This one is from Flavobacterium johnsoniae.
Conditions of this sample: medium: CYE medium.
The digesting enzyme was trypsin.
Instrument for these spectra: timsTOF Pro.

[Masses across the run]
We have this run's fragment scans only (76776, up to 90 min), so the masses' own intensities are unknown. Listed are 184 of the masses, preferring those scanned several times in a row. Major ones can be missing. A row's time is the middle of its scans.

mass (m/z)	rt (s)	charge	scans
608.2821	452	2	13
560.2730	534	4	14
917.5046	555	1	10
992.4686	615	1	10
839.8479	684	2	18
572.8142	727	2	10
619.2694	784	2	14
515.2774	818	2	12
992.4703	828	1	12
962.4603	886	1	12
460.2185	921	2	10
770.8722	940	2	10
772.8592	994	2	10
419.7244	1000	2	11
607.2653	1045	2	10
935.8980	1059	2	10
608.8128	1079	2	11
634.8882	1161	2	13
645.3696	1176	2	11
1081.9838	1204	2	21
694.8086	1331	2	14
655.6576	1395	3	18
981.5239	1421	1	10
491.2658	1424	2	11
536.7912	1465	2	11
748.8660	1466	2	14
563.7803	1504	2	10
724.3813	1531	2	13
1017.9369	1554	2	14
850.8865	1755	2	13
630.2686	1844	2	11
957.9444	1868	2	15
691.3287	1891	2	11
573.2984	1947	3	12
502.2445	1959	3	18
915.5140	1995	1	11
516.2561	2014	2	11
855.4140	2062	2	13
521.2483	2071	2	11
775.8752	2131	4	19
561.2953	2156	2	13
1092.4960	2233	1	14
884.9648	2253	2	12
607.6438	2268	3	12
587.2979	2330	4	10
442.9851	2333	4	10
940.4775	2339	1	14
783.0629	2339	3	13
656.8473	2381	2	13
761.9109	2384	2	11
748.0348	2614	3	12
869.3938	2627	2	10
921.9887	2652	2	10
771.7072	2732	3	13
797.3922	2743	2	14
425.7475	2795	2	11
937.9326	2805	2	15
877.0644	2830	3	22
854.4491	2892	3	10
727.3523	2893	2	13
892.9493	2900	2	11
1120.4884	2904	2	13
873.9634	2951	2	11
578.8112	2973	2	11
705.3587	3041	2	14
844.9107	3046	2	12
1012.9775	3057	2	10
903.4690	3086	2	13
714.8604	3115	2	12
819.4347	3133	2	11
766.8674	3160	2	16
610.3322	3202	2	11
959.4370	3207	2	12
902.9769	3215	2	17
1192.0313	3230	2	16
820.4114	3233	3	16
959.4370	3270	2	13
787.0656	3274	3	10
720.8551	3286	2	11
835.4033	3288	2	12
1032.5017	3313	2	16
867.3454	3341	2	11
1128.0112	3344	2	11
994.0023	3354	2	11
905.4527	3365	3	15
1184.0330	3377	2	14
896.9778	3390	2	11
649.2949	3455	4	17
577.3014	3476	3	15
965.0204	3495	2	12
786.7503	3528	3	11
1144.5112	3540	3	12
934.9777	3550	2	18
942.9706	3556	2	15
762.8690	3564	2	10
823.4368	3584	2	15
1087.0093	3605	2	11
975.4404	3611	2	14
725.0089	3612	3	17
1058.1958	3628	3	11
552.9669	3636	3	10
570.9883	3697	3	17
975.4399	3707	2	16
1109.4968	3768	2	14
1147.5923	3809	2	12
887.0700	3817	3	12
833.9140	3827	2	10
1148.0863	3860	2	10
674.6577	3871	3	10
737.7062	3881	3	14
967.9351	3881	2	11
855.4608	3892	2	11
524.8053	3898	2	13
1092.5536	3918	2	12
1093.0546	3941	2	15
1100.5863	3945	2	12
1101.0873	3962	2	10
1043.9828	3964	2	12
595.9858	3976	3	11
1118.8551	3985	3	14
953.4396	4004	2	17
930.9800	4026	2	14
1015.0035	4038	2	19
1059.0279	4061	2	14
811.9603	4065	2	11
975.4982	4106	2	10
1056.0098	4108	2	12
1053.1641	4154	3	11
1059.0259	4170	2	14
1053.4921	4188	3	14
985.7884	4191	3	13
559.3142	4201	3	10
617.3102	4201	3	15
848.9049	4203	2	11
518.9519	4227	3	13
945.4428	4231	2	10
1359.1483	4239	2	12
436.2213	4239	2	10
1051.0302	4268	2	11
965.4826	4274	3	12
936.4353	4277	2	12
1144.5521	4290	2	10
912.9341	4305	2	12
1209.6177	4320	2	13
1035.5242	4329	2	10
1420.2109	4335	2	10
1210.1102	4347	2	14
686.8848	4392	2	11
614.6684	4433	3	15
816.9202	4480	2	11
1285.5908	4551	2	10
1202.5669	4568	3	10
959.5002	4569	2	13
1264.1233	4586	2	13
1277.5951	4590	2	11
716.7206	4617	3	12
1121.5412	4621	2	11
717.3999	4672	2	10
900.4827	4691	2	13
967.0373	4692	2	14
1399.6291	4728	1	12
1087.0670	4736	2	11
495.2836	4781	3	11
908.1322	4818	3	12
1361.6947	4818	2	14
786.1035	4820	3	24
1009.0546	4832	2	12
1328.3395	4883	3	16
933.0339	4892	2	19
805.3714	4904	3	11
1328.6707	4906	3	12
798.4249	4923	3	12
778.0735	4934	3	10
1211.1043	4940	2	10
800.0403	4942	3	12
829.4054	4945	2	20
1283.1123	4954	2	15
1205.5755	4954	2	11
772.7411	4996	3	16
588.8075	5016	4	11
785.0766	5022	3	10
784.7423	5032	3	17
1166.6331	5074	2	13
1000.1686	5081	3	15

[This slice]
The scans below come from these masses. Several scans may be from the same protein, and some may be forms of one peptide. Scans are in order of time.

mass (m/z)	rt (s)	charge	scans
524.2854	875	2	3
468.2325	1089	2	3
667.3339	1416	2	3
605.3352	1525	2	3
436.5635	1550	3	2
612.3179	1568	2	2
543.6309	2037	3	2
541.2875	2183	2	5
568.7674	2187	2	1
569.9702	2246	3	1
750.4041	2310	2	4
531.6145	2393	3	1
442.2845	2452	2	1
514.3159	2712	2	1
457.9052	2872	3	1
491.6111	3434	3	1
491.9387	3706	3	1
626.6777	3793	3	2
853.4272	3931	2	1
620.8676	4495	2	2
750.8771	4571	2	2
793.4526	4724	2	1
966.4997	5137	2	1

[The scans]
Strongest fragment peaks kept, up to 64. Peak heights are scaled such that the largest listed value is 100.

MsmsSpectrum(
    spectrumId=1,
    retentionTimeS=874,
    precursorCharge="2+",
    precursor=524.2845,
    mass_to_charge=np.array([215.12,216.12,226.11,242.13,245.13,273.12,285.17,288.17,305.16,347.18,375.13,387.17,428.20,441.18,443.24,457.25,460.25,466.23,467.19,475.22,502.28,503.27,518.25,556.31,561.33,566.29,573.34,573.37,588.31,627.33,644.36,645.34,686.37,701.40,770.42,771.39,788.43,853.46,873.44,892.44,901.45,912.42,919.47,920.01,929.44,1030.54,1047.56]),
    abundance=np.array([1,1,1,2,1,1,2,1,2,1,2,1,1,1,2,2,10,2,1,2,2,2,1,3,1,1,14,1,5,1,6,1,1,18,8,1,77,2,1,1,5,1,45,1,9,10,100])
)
Leading candidate: KMSGAIGVER, probability 0.99
Protein: Large ribosomal subunit protein bL19 (rplS, A5FHV5)
Identified fragments: 242.13 -> b2-18 | 347.18 -> b3 | 387.17 -> b4-17 | 460.25 -> y4 | 556.31 -> y5-17 | 573.34 -> y5 | 588.31 -> b6 | 627.33 -> b7-18 | 644.36 -> y6 | 645.34 -> b7 | 701.40 -> y7 | 770.42 -> y8-18 | 771.39 -> y8-17 | 788.43 -> y8 | 873.44 -> b9 | 901.45 -> y9-18 | 919.47 -> y9 | 1047.56 -> parent

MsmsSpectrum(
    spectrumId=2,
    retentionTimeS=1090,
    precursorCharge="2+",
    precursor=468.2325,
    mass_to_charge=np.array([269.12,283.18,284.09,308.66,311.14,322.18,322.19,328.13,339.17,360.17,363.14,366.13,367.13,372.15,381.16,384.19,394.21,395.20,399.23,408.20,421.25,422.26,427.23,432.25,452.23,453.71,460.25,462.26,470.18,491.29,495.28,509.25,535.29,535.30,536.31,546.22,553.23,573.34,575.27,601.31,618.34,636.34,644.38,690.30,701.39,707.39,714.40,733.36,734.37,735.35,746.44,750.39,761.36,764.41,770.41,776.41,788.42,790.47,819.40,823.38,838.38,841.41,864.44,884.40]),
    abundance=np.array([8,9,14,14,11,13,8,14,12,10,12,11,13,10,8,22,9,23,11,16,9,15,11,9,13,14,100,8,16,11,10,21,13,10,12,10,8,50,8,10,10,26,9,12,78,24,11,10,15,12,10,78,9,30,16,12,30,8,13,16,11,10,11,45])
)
Relative to scan 1, the neutral mass is about 112.10 Da lighter. Recurring here: that scan's y4, y5, y6, y7 and y8. Shifted by that mass: scan 1's b9 to 761.36 (b8 here).
Leading candidate: M[Oxidation]SGAIGVER, probability 0.99
Protein: Large ribosomal subunit protein bL19 (rplS, A5FHV5)
Identified fragments: 363.14 -> b4 | 399.23 -> int. IGVE | 460.25 -> y4 | 573.34 -> y5 | 644.38 -> y6 | 701.39 -> y7 | 761.36 -> b8 | 770.41 -> y8-18 | 788.42 -> y8

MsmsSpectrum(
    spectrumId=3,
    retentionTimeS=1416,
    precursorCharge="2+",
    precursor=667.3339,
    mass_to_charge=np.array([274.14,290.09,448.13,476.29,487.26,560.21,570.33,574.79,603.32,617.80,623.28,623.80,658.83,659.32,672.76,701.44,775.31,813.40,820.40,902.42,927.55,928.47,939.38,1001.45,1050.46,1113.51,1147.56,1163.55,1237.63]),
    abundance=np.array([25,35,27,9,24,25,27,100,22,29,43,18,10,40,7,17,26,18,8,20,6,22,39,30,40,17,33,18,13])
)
Leading candidate: VSSDDEIRIDGK, probability 0.90
Protein: Pseudouridine synthase (Q8RIU2)
Identified fragments: 274.14 -> b3 | 570.33 -> y5-18 | 617.80 -> y11(2+) | 658.83 -> parent-17(2+) | 701.44 -> y6 | 902.42 -> b8 | 928.47 -> y8-17 | 1113.51 -> b10-17 | 1147.56 -> y10

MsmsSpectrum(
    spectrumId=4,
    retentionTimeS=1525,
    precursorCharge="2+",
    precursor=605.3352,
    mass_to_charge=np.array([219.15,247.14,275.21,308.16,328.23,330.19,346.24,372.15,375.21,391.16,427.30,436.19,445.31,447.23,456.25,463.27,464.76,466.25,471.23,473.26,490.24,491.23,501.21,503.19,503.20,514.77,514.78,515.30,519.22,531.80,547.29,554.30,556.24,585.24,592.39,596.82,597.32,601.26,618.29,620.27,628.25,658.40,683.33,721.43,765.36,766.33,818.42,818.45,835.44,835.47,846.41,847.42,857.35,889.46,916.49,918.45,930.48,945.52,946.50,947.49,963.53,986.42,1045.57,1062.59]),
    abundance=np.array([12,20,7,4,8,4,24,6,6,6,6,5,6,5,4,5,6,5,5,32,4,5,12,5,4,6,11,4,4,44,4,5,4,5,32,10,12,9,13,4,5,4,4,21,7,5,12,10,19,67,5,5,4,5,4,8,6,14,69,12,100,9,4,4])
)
Leading candidate: FVQNEFVAKK, probability 0.99
Protein: Large ribosomal subunit protein bL19 (rplS, A5FHV5)
Identified fragments: 219.15 -> a2 | 247.14 -> b2 | 275.21 -> y2 | 346.24 -> y3 | 375.21 -> b3 | 391.16 -> int. NEF | 427.30 -> y4-18 | 445.31 -> y4 | 473.26 -> y8-18(2+) | 519.22 -> int. QNEF | 531.80 -> y9(2+) | 592.39 -> y5 | 596.82 -> parent-17(2+) | 597.32 -> parent-17(2+) iso1 | 601.26 -> b5-17 | 618.29 -> b5 | 721.43 -> y6 | 765.36 -> b6 | 818.45 -> y7-17 | 835.47 -> y7 | 846.41 -> b7-18 | 847.42 -> b7-18 iso1 | 918.45 -> b8-17 | 945.52 -> y8-18 | 946.50 -> y8-17 | 963.53 -> y8 | 1045.57 -> b9-18 | 1062.59 -> y9

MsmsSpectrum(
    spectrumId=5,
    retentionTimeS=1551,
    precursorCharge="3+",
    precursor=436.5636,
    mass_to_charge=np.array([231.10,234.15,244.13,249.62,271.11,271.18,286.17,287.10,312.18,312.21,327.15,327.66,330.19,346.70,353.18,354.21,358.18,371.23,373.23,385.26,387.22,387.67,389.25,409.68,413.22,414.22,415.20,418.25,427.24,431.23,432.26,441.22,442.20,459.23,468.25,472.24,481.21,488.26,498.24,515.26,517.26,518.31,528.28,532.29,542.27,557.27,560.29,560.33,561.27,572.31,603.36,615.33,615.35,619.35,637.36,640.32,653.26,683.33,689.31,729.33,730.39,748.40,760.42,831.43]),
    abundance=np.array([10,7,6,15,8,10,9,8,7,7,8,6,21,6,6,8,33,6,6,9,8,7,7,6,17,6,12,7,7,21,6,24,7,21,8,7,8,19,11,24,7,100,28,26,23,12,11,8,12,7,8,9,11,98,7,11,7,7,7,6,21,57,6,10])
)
Leading candidate: RGSGTTETFT[Dehydrated]IR, probability 0.85
Protein: Large ribosomal subunit protein bL19 (rplS, A5FHV5)
Identified fragments: 271.18 -> y2-17 | 354.21 -> y3-17 | 358.18 -> b4 | 371.23 -> y3 | 431.23 -> a5 | 441.22 -> b5-18 | 442.20 -> b5-17 | 459.23 -> b5 | 518.31 -> y4 | 542.27 -> b6-18 | 560.29 -> b6 | 619.35 -> y5 | 689.31 -> b7 | 730.39 -> y6-18 | 748.40 -> y6 | 831.43 -> y7-18

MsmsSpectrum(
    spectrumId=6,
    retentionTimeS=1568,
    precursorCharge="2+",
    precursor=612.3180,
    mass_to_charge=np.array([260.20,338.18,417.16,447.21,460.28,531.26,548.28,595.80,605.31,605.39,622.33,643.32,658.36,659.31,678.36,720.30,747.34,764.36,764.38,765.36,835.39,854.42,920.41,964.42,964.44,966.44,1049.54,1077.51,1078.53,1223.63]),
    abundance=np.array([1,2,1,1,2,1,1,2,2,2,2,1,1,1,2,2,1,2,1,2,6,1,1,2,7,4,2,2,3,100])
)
Leading candidate: YRDLTDAEIK, probability 0.99
Protein: Pseudouridine synthase (Q8RIU2)
Identified fragments: 260.20 -> y2 | 460.28 -> y4 | 531.26 -> b4-17 | 548.28 -> b4 | 747.34 -> b6-17 | 764.36 -> b6 | 835.39 -> b7 | 964.44 -> b8 | 1077.51 -> b9 | 1223.63 -> parent

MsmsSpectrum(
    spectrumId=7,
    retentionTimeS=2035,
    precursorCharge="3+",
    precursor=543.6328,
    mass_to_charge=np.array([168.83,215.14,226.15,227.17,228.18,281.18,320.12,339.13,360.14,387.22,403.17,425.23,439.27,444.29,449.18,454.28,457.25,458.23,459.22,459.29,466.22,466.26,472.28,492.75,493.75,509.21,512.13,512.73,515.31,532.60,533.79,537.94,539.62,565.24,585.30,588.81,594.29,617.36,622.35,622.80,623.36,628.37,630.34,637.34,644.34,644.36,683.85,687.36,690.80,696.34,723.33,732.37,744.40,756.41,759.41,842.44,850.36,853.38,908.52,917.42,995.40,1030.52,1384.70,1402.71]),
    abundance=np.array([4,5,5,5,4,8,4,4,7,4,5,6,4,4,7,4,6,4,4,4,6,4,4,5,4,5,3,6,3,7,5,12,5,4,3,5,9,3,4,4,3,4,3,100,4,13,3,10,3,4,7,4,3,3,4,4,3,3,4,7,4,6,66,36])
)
Leading candidate: LIEPSSKTEEASLPK, probability 0.90
Protein: Pseudouridine synthase (Q8RIU2)
Identified fragments: 360.14 -> int. TEE | 425.23 -> y12(3+) | 515.31 -> y5 | 588.81 -> y11(2+) | 637.34 -> y12(2+) | 644.36 -> y6 | 1384.70 -> y13-18 | 1402.71 -> y13

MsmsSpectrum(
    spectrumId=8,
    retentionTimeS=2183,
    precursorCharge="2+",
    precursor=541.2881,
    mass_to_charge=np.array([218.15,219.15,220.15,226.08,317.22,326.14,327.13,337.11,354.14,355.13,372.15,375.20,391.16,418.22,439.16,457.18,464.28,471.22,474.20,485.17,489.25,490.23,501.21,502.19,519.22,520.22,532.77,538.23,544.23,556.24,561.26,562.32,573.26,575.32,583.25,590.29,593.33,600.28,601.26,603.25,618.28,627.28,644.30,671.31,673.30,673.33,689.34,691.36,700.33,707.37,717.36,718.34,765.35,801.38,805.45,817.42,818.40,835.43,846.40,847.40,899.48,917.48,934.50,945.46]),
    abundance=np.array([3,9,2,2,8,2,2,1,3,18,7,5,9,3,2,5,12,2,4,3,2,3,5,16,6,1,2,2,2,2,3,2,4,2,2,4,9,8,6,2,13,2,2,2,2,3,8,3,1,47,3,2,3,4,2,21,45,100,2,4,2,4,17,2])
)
Compared with scan 4, the neutral mass is about 128.09 Da lighter. Shared peaks include scan 4's b3, b5 and b6. Moved by the same mass: that scan's y3 to 218.15 (y2 here), y4 to 317.22 (y3 here), y5 to 464.28 (y4 here), y6 to 593.33 (y5 here), y7 to 707.37 (y6 here).
Leading candidate: FVQNEFVAK, probability 0.99
Protein: Large ribosomal subunit protein bL19 (rplS, A5FHV5)
Identified fragments: 218.15 -> y2 | 219.15 -> a2 | 317.22 -> y3 | 354.14 -> int. QNE-18 | 372.15 -> int. QNE | 375.20 -> b3 | 391.16 -> int. NEF | 418.22 -> y7(2+) | 464.28 -> y4 | 471.22 -> int. VQNE | 489.25 -> b4 | 490.23 -> int. NEFV | 519.22 -> int. QNEF | 532.77 -> parent-17(2+) | 575.32 -> y5-18 | 590.29 -> a5 | 593.33 -> y5 | 600.28 -> b5-18 | 601.26 -> b5-17 | 618.28 -> b5 | 707.37 -> y6 | 765.35 -> b6 | 817.42 -> y7-18 | 818.40 -> y7-17 | 835.43 -> y7 | 846.40 -> b7-18 | 847.40 -> b7-17 | 917.48 -> y8-17 | 934.50 -> y8

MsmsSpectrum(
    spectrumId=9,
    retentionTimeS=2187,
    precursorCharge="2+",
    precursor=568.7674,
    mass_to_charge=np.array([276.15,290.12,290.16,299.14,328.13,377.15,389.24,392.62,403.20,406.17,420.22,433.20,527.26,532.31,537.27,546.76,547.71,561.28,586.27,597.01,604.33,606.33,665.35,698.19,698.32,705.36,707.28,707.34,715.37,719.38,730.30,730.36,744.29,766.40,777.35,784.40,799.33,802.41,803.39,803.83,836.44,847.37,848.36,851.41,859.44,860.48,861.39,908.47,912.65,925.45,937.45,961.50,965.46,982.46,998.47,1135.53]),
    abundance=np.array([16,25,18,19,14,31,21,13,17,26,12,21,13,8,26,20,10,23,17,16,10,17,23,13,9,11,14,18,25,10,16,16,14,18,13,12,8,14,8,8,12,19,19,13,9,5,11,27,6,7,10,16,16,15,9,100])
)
Leading candidate: GNYSYYLEK, probability 0.90
Protein: ATP-binding cassette, subfamily F, uup (SAMN05444388_102577, A0A1M5JKT1)
Identified fragments: 276.15 -> y2 | 389.24 -> y3 | 715.37 -> y5 | 784.40 -> y6-18 | 802.41 -> y6 | 861.39 -> b7 | 965.46 -> y7

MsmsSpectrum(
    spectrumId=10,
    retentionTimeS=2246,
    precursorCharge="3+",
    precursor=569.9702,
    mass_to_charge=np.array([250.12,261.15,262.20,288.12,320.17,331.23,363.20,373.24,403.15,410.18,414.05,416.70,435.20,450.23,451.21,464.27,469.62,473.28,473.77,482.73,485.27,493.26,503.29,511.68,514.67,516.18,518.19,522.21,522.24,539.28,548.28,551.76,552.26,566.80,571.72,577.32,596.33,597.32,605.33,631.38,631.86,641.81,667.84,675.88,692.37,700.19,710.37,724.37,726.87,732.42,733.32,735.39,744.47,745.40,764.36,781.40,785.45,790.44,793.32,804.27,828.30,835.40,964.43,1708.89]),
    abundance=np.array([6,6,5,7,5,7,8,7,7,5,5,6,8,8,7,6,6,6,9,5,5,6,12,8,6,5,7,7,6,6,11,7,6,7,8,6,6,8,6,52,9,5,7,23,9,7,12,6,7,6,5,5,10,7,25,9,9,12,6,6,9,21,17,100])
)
Against scan 6, this peptide measures about 484.27 Da heavier. Shared peaks include that scan's b4, b6, b7 and b8. Moved by the same mass: scan 6's y2 to 744.47 (y6 here).
Leading candidate: YRDLTDAEIKELNK, probability 0.99
Protein: Pseudouridine synthase (Q8RIU2)
Identified fragments: 261.15 -> y2 | 288.12 -> int. TDA | 320.17 -> b2 | 435.20 -> b3 | 464.27 -> y8-17(2+) | 482.73 -> b8(2+) | 485.27 -> y4-18 | 503.29 -> y4 | 548.28 -> b4 | 631.38 -> y5 | 667.84 -> b11(2+) | 724.37 -> b12(2+) | 744.47 -> y6 | 764.36 -> b6 | 781.40 -> b13(2+) | 835.40 -> b7 | 964.43 -> b8

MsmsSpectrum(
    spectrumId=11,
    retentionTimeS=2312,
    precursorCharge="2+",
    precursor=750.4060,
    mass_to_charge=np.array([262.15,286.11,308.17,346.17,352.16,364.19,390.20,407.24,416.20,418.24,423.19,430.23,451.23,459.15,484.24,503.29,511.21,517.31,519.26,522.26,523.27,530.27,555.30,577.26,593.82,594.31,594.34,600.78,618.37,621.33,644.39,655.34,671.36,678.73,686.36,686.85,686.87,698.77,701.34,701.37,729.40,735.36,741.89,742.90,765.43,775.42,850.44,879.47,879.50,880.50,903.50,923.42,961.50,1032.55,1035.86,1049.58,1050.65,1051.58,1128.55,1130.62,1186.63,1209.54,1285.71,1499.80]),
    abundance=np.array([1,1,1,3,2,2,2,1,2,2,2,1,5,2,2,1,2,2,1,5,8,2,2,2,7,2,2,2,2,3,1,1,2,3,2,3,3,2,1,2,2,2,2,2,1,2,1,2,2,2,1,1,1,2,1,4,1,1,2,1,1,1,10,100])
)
Leading candidate: VDVHAVNFTVDRK, probability 0.99
Protein: Ribosomal subunit interface protein (BKM63_10800, A0A1J7BU74)
Identified fragments: 352.16 -> int. DVH | 418.24 -> y3 | 451.23 -> b4 | 517.31 -> y4 | 522.26 -> b5 | 593.82 -> y10(2+) | 618.37 -> y5 | 621.33 -> b6 | 741.89 -> parent-17(2+) | 765.43 -> y6 | 879.47 -> y7 | 961.50 -> y8-17 | 1032.55 -> y9-17 | 1049.58 -> y9 | 1186.63 -> y10 | 1285.71 -> y11 | 1499.80 -> parent

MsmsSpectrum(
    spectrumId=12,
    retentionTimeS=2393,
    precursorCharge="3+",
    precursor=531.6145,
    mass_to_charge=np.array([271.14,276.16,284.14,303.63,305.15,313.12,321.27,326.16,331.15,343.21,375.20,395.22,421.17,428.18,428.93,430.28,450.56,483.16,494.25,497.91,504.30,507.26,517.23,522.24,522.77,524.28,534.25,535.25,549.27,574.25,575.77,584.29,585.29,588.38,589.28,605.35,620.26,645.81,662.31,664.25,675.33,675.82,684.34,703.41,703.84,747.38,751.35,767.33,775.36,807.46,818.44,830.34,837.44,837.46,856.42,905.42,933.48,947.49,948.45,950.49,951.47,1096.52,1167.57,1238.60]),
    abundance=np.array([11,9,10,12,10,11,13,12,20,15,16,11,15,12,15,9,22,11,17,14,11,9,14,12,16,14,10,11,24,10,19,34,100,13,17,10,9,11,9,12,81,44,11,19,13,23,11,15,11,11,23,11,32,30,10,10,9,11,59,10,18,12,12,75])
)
Leading candidate: LLQAADYDVTKAER, probability 0.90
Protein: ATP-dependent Clp protease ATP-binding subunit ClpX (clpX, A5FJ88)
Identified fragments: 375.20 -> y3 | 575.77 -> y10-17(2+) | 584.29 -> y10(2+) | 703.41 -> y6 | 818.44 -> y7 | 1096.52 -> y9 | 1167.57 -> y10 | 1238.60 -> y11

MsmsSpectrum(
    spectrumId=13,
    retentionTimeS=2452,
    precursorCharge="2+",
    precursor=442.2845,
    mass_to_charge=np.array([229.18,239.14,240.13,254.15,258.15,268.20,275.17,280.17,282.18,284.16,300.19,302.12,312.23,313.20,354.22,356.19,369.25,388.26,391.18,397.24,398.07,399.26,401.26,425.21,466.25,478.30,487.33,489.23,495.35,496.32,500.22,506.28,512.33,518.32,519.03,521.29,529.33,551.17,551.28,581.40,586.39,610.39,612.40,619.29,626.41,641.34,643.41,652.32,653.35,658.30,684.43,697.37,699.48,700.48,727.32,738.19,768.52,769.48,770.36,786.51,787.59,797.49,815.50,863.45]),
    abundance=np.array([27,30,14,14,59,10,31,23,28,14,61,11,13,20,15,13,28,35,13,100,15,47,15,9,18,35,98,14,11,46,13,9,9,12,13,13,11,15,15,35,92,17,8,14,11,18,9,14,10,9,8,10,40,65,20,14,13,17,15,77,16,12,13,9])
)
Leading candidate: PSIVVIQK, probability 0.99
Protein: DoxX protein (SAMN05444388_10477, A0A1M5M9B8)
Identified fragments: 258.15 -> y2-17 | 275.17 -> y2 | 280.17 -> b3-18 | 282.18 -> int. SIV-18 | 300.19 -> int. SIV | 312.23 -> int. IVV | 388.26 -> y3 | 397.24 -> b4 | 399.26 -> int. SIVV | 478.30 -> b5-18 | 487.33 -> y4 | 496.32 -> b5 | 586.39 -> y5 | 699.48 -> y6 | 769.48 -> y7-17 | 786.51 -> y7

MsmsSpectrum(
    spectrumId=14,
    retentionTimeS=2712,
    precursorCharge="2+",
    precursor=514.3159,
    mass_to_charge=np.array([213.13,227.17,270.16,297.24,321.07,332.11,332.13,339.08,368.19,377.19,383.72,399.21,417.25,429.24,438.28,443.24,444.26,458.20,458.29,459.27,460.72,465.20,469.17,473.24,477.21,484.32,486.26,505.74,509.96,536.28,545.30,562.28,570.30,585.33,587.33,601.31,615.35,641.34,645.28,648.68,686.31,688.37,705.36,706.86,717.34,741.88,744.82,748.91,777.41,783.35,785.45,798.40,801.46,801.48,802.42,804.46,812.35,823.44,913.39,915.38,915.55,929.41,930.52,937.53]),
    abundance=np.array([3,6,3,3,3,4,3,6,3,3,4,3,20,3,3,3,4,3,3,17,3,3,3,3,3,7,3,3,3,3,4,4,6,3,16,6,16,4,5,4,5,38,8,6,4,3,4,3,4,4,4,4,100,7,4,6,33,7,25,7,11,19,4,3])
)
Leading candidate: IILTQGLNR, probability 0.99
Protein: Pseudouridine synthase (Q8RIU2)
Identified fragments: 227.17 -> b2 | 459.27 -> y4 | 570.30 -> y5-17 | 587.33 -> y5 | 688.37 -> y6 | 801.46 -> y7

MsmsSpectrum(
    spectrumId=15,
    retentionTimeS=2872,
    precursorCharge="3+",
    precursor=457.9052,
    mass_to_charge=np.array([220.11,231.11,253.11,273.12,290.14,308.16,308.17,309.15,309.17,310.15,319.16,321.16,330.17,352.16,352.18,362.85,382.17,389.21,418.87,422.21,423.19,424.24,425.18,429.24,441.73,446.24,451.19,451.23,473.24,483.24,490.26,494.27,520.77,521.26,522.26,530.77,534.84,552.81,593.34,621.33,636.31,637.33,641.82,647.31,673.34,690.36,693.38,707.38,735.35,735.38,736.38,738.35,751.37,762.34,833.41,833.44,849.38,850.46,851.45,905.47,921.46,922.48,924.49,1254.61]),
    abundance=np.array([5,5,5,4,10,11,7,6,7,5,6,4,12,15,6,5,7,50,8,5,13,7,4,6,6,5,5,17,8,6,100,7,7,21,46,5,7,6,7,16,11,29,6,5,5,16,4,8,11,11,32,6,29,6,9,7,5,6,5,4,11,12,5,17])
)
Compared with scan 11, the neutral mass is about 128.10 Da lighter. Recurring here: that scan's b4, b5 and b6. Shifted by that mass: that scan's y3 to 290.14 (y2 here), y4 to 389.21 (y3 here), y5 to 490.26 (y4 here), y6 to 637.33 (y5 here), y7 to 751.37 (y6 here).
Leading candidate: VDVHAVNFTVDR, probability 0.98
Protein: Ribosomal subunit interface protein (BKM63_10800, A0A1J7BU74)
Identified fragments: 273.12 -> y2-17 | 290.14 -> y2 | 308.17 -> int. VHA | 319.16 -> y5(2+) | 352.16 -> int. DVH | 389.21 -> y3 | 422.21 -> int. HAVN | 423.19 -> int. DVHA | 441.73 -> b8(2+) | 451.23 -> b4 | 473.24 -> y4-17 | 483.24 -> b9-18(2+) | 490.26 -> y4 | 494.27 -> a5 | 520.77 -> y9-18(2+) | 521.26 -> y9-17(2+) | 522.26 -> b5 | 593.34 -> a6 | 621.33 -> b6 | 637.33 -> y5 | 707.38 -> a7 | 735.38 -> b7 | 751.37 -> y6 | 833.41 -> y7-17 | 921.46 -> y8 | 1254.61 -> y11-18

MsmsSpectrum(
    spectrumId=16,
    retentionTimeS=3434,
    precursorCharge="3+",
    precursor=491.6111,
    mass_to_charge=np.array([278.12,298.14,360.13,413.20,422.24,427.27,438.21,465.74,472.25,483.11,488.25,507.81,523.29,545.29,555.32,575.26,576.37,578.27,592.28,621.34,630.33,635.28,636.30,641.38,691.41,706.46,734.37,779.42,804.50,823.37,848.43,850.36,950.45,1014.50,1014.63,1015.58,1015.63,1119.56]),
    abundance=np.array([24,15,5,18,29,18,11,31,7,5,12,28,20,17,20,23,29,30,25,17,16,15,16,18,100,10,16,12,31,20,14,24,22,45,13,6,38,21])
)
Leading candidate: MGNGVPILDTVTKK, probability 0.90
Protein: Pseudouridine synthase (Q8RIU2)
Identified fragments: 360.13 -> b4 | 507.81 -> y9(2+) | 576.37 -> y5 | 691.41 -> y6 | 804.50 -> y7 | 1014.63 -> y9

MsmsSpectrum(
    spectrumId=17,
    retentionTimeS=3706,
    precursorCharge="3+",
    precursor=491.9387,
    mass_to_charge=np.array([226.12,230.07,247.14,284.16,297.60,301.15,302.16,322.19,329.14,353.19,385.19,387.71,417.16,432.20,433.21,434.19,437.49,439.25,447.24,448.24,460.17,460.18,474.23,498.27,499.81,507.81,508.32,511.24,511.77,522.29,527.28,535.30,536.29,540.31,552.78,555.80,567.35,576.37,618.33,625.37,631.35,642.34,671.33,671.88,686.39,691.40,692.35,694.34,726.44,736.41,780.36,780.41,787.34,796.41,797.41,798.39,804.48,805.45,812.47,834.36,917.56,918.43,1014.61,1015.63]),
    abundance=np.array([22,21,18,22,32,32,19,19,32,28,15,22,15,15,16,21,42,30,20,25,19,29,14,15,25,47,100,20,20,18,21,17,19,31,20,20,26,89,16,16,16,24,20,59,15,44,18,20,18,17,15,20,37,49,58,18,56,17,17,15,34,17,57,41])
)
Against scan 16, this peptide measures about 0.98 Da heavier. The peaks in common include scan 16's y5, y6, y7, y9 and y9(2+).
Leading candidate: MGN[Deamidated]GVPILDTVTKK, probability 0.85
Protein: Pseudouridine synthase (Q8RIU2)
Identified fragments: 329.14 -> int. GN[Deamidated]GV | 439.25 -> int. PILD | 460.18 -> b5 | 507.81 -> y9(2+) | 540.31 -> int. PILDT | 576.37 -> y5 | 671.88 -> y13(2+) | 691.40 -> y6 | 804.48 -> y7 | 917.56 -> y8 | 1014.61 -> y9

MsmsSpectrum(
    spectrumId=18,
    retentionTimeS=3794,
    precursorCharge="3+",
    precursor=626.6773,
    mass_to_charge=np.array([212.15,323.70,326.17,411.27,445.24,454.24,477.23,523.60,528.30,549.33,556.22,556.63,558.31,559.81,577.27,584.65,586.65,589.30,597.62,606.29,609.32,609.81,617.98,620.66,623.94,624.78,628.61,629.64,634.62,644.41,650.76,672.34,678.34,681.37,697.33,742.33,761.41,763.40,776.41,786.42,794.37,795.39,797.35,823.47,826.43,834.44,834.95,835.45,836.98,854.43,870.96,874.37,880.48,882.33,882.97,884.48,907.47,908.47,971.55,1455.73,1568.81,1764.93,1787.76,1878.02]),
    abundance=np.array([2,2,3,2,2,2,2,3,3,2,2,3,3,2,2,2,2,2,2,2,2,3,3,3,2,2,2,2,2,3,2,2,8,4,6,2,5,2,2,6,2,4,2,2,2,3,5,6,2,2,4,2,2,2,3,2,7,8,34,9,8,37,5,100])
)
Leading candidate: LPVLTHMDPLDKETLR, probability 0.99
Protein: ATP-dependent Clp protease ATP-binding subunit ClpX (clpX, A5FJ88)
Identified fragments: 323.70 -> y5(2+) | 326.17 -> int. DPL | 445.24 -> b8-18(2+) | 454.24 -> b8(2+) | 523.60 -> y13(3+) | 609.32 -> y10(2+) | 609.81 -> y10(2+) iso1 | 672.34 -> b12-17(2+) | 761.41 -> y6 | 834.44 -> y14(2+) | 834.95 -> y14(2+) iso1 | 835.45 -> y14(2+) iso2 | 882.97 -> y15(2+) | 907.47 -> b8 | 971.55 -> y8 | 1455.73 -> y12 | 1568.81 -> y13 | 1764.93 -> y15 | 1878.02 -> parent

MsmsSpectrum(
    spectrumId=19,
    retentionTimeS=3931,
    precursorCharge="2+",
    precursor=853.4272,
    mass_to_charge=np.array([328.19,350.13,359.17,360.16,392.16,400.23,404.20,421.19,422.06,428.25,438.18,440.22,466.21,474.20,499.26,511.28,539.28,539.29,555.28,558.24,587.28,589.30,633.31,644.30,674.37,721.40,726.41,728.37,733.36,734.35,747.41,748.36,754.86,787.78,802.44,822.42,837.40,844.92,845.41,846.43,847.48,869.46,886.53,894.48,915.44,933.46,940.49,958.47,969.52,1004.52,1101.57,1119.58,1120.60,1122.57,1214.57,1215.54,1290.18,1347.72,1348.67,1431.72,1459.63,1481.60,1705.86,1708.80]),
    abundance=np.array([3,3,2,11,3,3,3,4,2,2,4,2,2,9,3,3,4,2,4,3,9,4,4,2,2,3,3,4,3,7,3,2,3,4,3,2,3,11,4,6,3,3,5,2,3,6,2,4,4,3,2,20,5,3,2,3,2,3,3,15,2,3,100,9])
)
Leading candidate: DLMNIPEGATFVDRK, probability 0.60
Protein: DoxX protein (SAMN05444388_10477, A0A1M5M9B8), if the peptide is right
Identified fragments: 360.16 -> b3 | 400.23 -> y3-18 | 474.20 -> b4 | 587.28 -> b5 | 747.41 -> y6-18 | 844.92 -> parent-17(2+) | 1004.52 -> y9-18 | 1101.57 -> y10-18 | 1119.58 -> y10 | 1705.86 -> parent

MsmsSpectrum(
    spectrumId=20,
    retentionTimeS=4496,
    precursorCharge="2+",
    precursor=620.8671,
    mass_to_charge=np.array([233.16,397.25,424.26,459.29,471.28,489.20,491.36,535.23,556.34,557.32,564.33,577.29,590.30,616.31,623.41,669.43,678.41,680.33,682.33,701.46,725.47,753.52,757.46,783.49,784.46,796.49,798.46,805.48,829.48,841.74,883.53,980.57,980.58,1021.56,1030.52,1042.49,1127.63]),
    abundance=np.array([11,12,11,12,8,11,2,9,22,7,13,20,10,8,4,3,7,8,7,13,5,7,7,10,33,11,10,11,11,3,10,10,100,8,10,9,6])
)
Leading candidate: IFPVN[Deamidated]LPALQK, probability 0.98
Protein: Large ribosomal subunit protein bL19 (rplS, A5FHV5)
Identified fragments: 233.16 -> a2 | 459.29 -> y4 | 556.34 -> y5 | 564.33 -> y10(2+) | 669.43 -> y6 | 784.46 -> y7 | 883.53 -> y8 | 980.58 -> y9 | 1127.63 -> y10

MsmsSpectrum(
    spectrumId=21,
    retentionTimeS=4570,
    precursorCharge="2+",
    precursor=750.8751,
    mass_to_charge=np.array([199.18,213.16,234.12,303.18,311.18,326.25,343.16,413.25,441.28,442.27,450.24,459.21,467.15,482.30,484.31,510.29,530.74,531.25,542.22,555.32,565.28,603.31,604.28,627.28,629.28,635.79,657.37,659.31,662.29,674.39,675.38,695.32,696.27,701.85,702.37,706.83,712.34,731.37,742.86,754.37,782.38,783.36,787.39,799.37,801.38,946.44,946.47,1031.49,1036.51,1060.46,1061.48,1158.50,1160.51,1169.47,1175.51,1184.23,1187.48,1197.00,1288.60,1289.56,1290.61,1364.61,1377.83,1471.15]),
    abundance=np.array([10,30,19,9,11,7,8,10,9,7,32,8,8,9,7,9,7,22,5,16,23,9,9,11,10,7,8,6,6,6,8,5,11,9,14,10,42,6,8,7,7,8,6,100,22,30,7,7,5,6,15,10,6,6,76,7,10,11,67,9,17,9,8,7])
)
Leading candidate: VILDNFSFDFQR, probability 0.99
Protein: ATP-binding cassette, subfamily F, uup (SAMN05444388_102577, A0A1M5JKT1)
Identified fragments: 213.16 -> b2 | 303.18 -> y2 | 326.25 -> b3 | 450.24 -> y3 | 530.74 -> y8(2+) | 555.32 -> b5 | 565.28 -> y4 | 635.79 -> y10-18(2+) | 674.39 -> a6 | 695.32 -> y5-17 | 702.37 -> b6 | 712.34 -> y5 | 799.37 -> y6 | 946.44 -> y7 | 1158.50 -> y9-17 | 1175.51 -> y9 | 1288.60 -> y10

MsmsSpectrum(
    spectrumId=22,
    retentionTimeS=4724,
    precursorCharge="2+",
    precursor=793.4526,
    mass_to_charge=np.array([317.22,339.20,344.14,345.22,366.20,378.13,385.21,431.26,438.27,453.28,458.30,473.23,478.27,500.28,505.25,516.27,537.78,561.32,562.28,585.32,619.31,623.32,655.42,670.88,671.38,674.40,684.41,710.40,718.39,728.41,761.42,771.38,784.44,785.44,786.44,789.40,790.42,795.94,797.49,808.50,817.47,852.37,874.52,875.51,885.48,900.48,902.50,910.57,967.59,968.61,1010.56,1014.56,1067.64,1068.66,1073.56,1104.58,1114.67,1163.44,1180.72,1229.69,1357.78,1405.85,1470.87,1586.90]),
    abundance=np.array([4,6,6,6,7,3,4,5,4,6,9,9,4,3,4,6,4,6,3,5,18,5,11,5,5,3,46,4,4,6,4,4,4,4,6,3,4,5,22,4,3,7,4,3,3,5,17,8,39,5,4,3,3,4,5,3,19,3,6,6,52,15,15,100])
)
Leading candidate: DIKDFGLIPEIIGR, probability 0.99
Protein: ATP-dependent Clp protease ATP-binding subunit ClpX (clpX, A5FJ88)
Identified fragments: 339.20 -> b3-18 | 345.22 -> y3 | 458.30 -> y4 | 500.28 -> b9(2+) | 619.31 -> b5 | 670.88 -> y12-17(2+) | 684.41 -> y6 | 761.42 -> a7 | 784.44 -> parent-18(2+) | 789.40 -> b7 | 797.49 -> y7 | 885.48 -> b8-17 | 902.50 -> b8 | 910.57 -> y8 | 967.59 -> y9 | 1114.67 -> y10 | 1229.69 -> y11 | 1357.78 -> y12 | 1470.87 -> y13

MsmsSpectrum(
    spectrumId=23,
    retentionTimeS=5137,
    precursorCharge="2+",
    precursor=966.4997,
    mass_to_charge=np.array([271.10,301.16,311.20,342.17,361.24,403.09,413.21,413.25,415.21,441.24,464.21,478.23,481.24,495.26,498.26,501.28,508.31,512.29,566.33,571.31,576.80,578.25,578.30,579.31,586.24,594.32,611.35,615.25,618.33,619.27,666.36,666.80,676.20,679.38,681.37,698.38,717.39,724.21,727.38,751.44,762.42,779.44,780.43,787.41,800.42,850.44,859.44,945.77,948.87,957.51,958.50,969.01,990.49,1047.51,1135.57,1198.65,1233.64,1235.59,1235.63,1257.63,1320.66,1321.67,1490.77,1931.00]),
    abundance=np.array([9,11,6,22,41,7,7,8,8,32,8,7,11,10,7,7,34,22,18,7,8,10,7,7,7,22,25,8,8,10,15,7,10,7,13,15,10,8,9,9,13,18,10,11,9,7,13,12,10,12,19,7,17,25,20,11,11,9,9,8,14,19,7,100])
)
Leading candidate: unassigned
Seems to contain ions of: VNQVGLSVSGGFDYFITK, charge 2, m/z 966.00; its peaks: 342.17 -> b3 | 361.24 -> y3 | 498.26 -> b5 | 508.31 -> y4 | 611.35 -> b6 | 698.38 -> b7 | 990.49 -> y8 | 1047.51 -> y9

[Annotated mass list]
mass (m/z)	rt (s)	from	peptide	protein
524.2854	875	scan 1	KMSGAIGVER	rplS
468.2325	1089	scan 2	M[Oxidation]SGAIGVER	rplS
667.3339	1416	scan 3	VSSDDEIRIDGK	Pseudouridine synthase (Q8RIU2)
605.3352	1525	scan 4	FVQNEFVAKK	rplS
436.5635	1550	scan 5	RGSGTTETFT[Dehydrated]IR	rplS
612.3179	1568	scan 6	YRDLTDAEIK	Pseudouridine synthase (Q8RIU2)
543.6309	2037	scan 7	LIEPSSKTEEASLPK	Pseudouridine synthase (Q8RIU2)
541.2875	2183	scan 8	FVQNEFVAK	rplS
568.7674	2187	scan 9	GNYSYYLEK	ATP-binding cassette, subfamily F, uup (A0A1M5JKT1)
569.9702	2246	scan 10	YRDLTDAEIKELNK	Pseudouridine synthase (Q8RIU2)
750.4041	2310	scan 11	VDVHAVNFTVDRK	Ribosomal subunit interface protein (A0A1J7BU74)
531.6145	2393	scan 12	LLQAADYDVTKAER	clpX
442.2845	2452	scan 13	PSIVVIQK	DoxX protein (A0A1M5M9B8)
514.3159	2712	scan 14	IILTQGLNR	Pseudouridine synthase (Q8RIU2)
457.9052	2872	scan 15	VDVHAVNFTVDR	Ribosomal subunit interface protein (A0A1J7BU74)
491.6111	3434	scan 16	MGNGVPILDTVTKK	Pseudouridine synthase (Q8RIU2)
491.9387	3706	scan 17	MGN[Deamidated]GVPILDTVTKK	Pseudouridine synthase (Q8RIU2)
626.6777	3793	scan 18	LPVLTHMDPLDKETLR	clpX
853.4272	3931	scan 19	DLMNIPEGATFVDRK (uncertain)	DoxX protein (A0A1M5M9B8), if the peptide is right
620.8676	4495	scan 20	IFPVN[Deamidated]LPALQK	rplS
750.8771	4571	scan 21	VILDNFSFDFQR	ATP-binding cassette, subfamily F, uup (A0A1M5JKT1)
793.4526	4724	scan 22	DIKDFGLIPEIIGR	clpX
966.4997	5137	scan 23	unlabelled	-

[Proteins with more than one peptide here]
- Scans 1, 2, 4, 5, 8 and 20: 6 peptides of Large ribosomal subunit protein bL19 (rplS, A5FHV5). These scans cover residues 7-16 and 52-84 of its 116 residues.
- Scans 3, 6, 7, 10, 14, 16 and 17: 6 peptides of Pseudouridine synthase (Q8RIU2). These scans cover residues 45-56, 151-164, 177-185 and 218-246 of its 304 residues.
- Scans 9 and 21: 2 peptides of ATP-binding cassette, subfamily F, uup (SAMN05444388_102577, A0A1M5JKT1). These scans cover residues 231-239 and 326-337 of its 620 residues.
- Scans 11 and 15: 2 peptides of Ribosomal subunit interface protein (BKM63_10800, A0A1J7BU74). These scans cover residues 3-15 of its 100 residues.
- Scans 12, 18 and 22: 3 peptides of ATP-dependent Clp protease ATP-binding subunit ClpX (clpX, A5FJ88). These scans cover residues 160-173 and 286-315 of its 410 residues.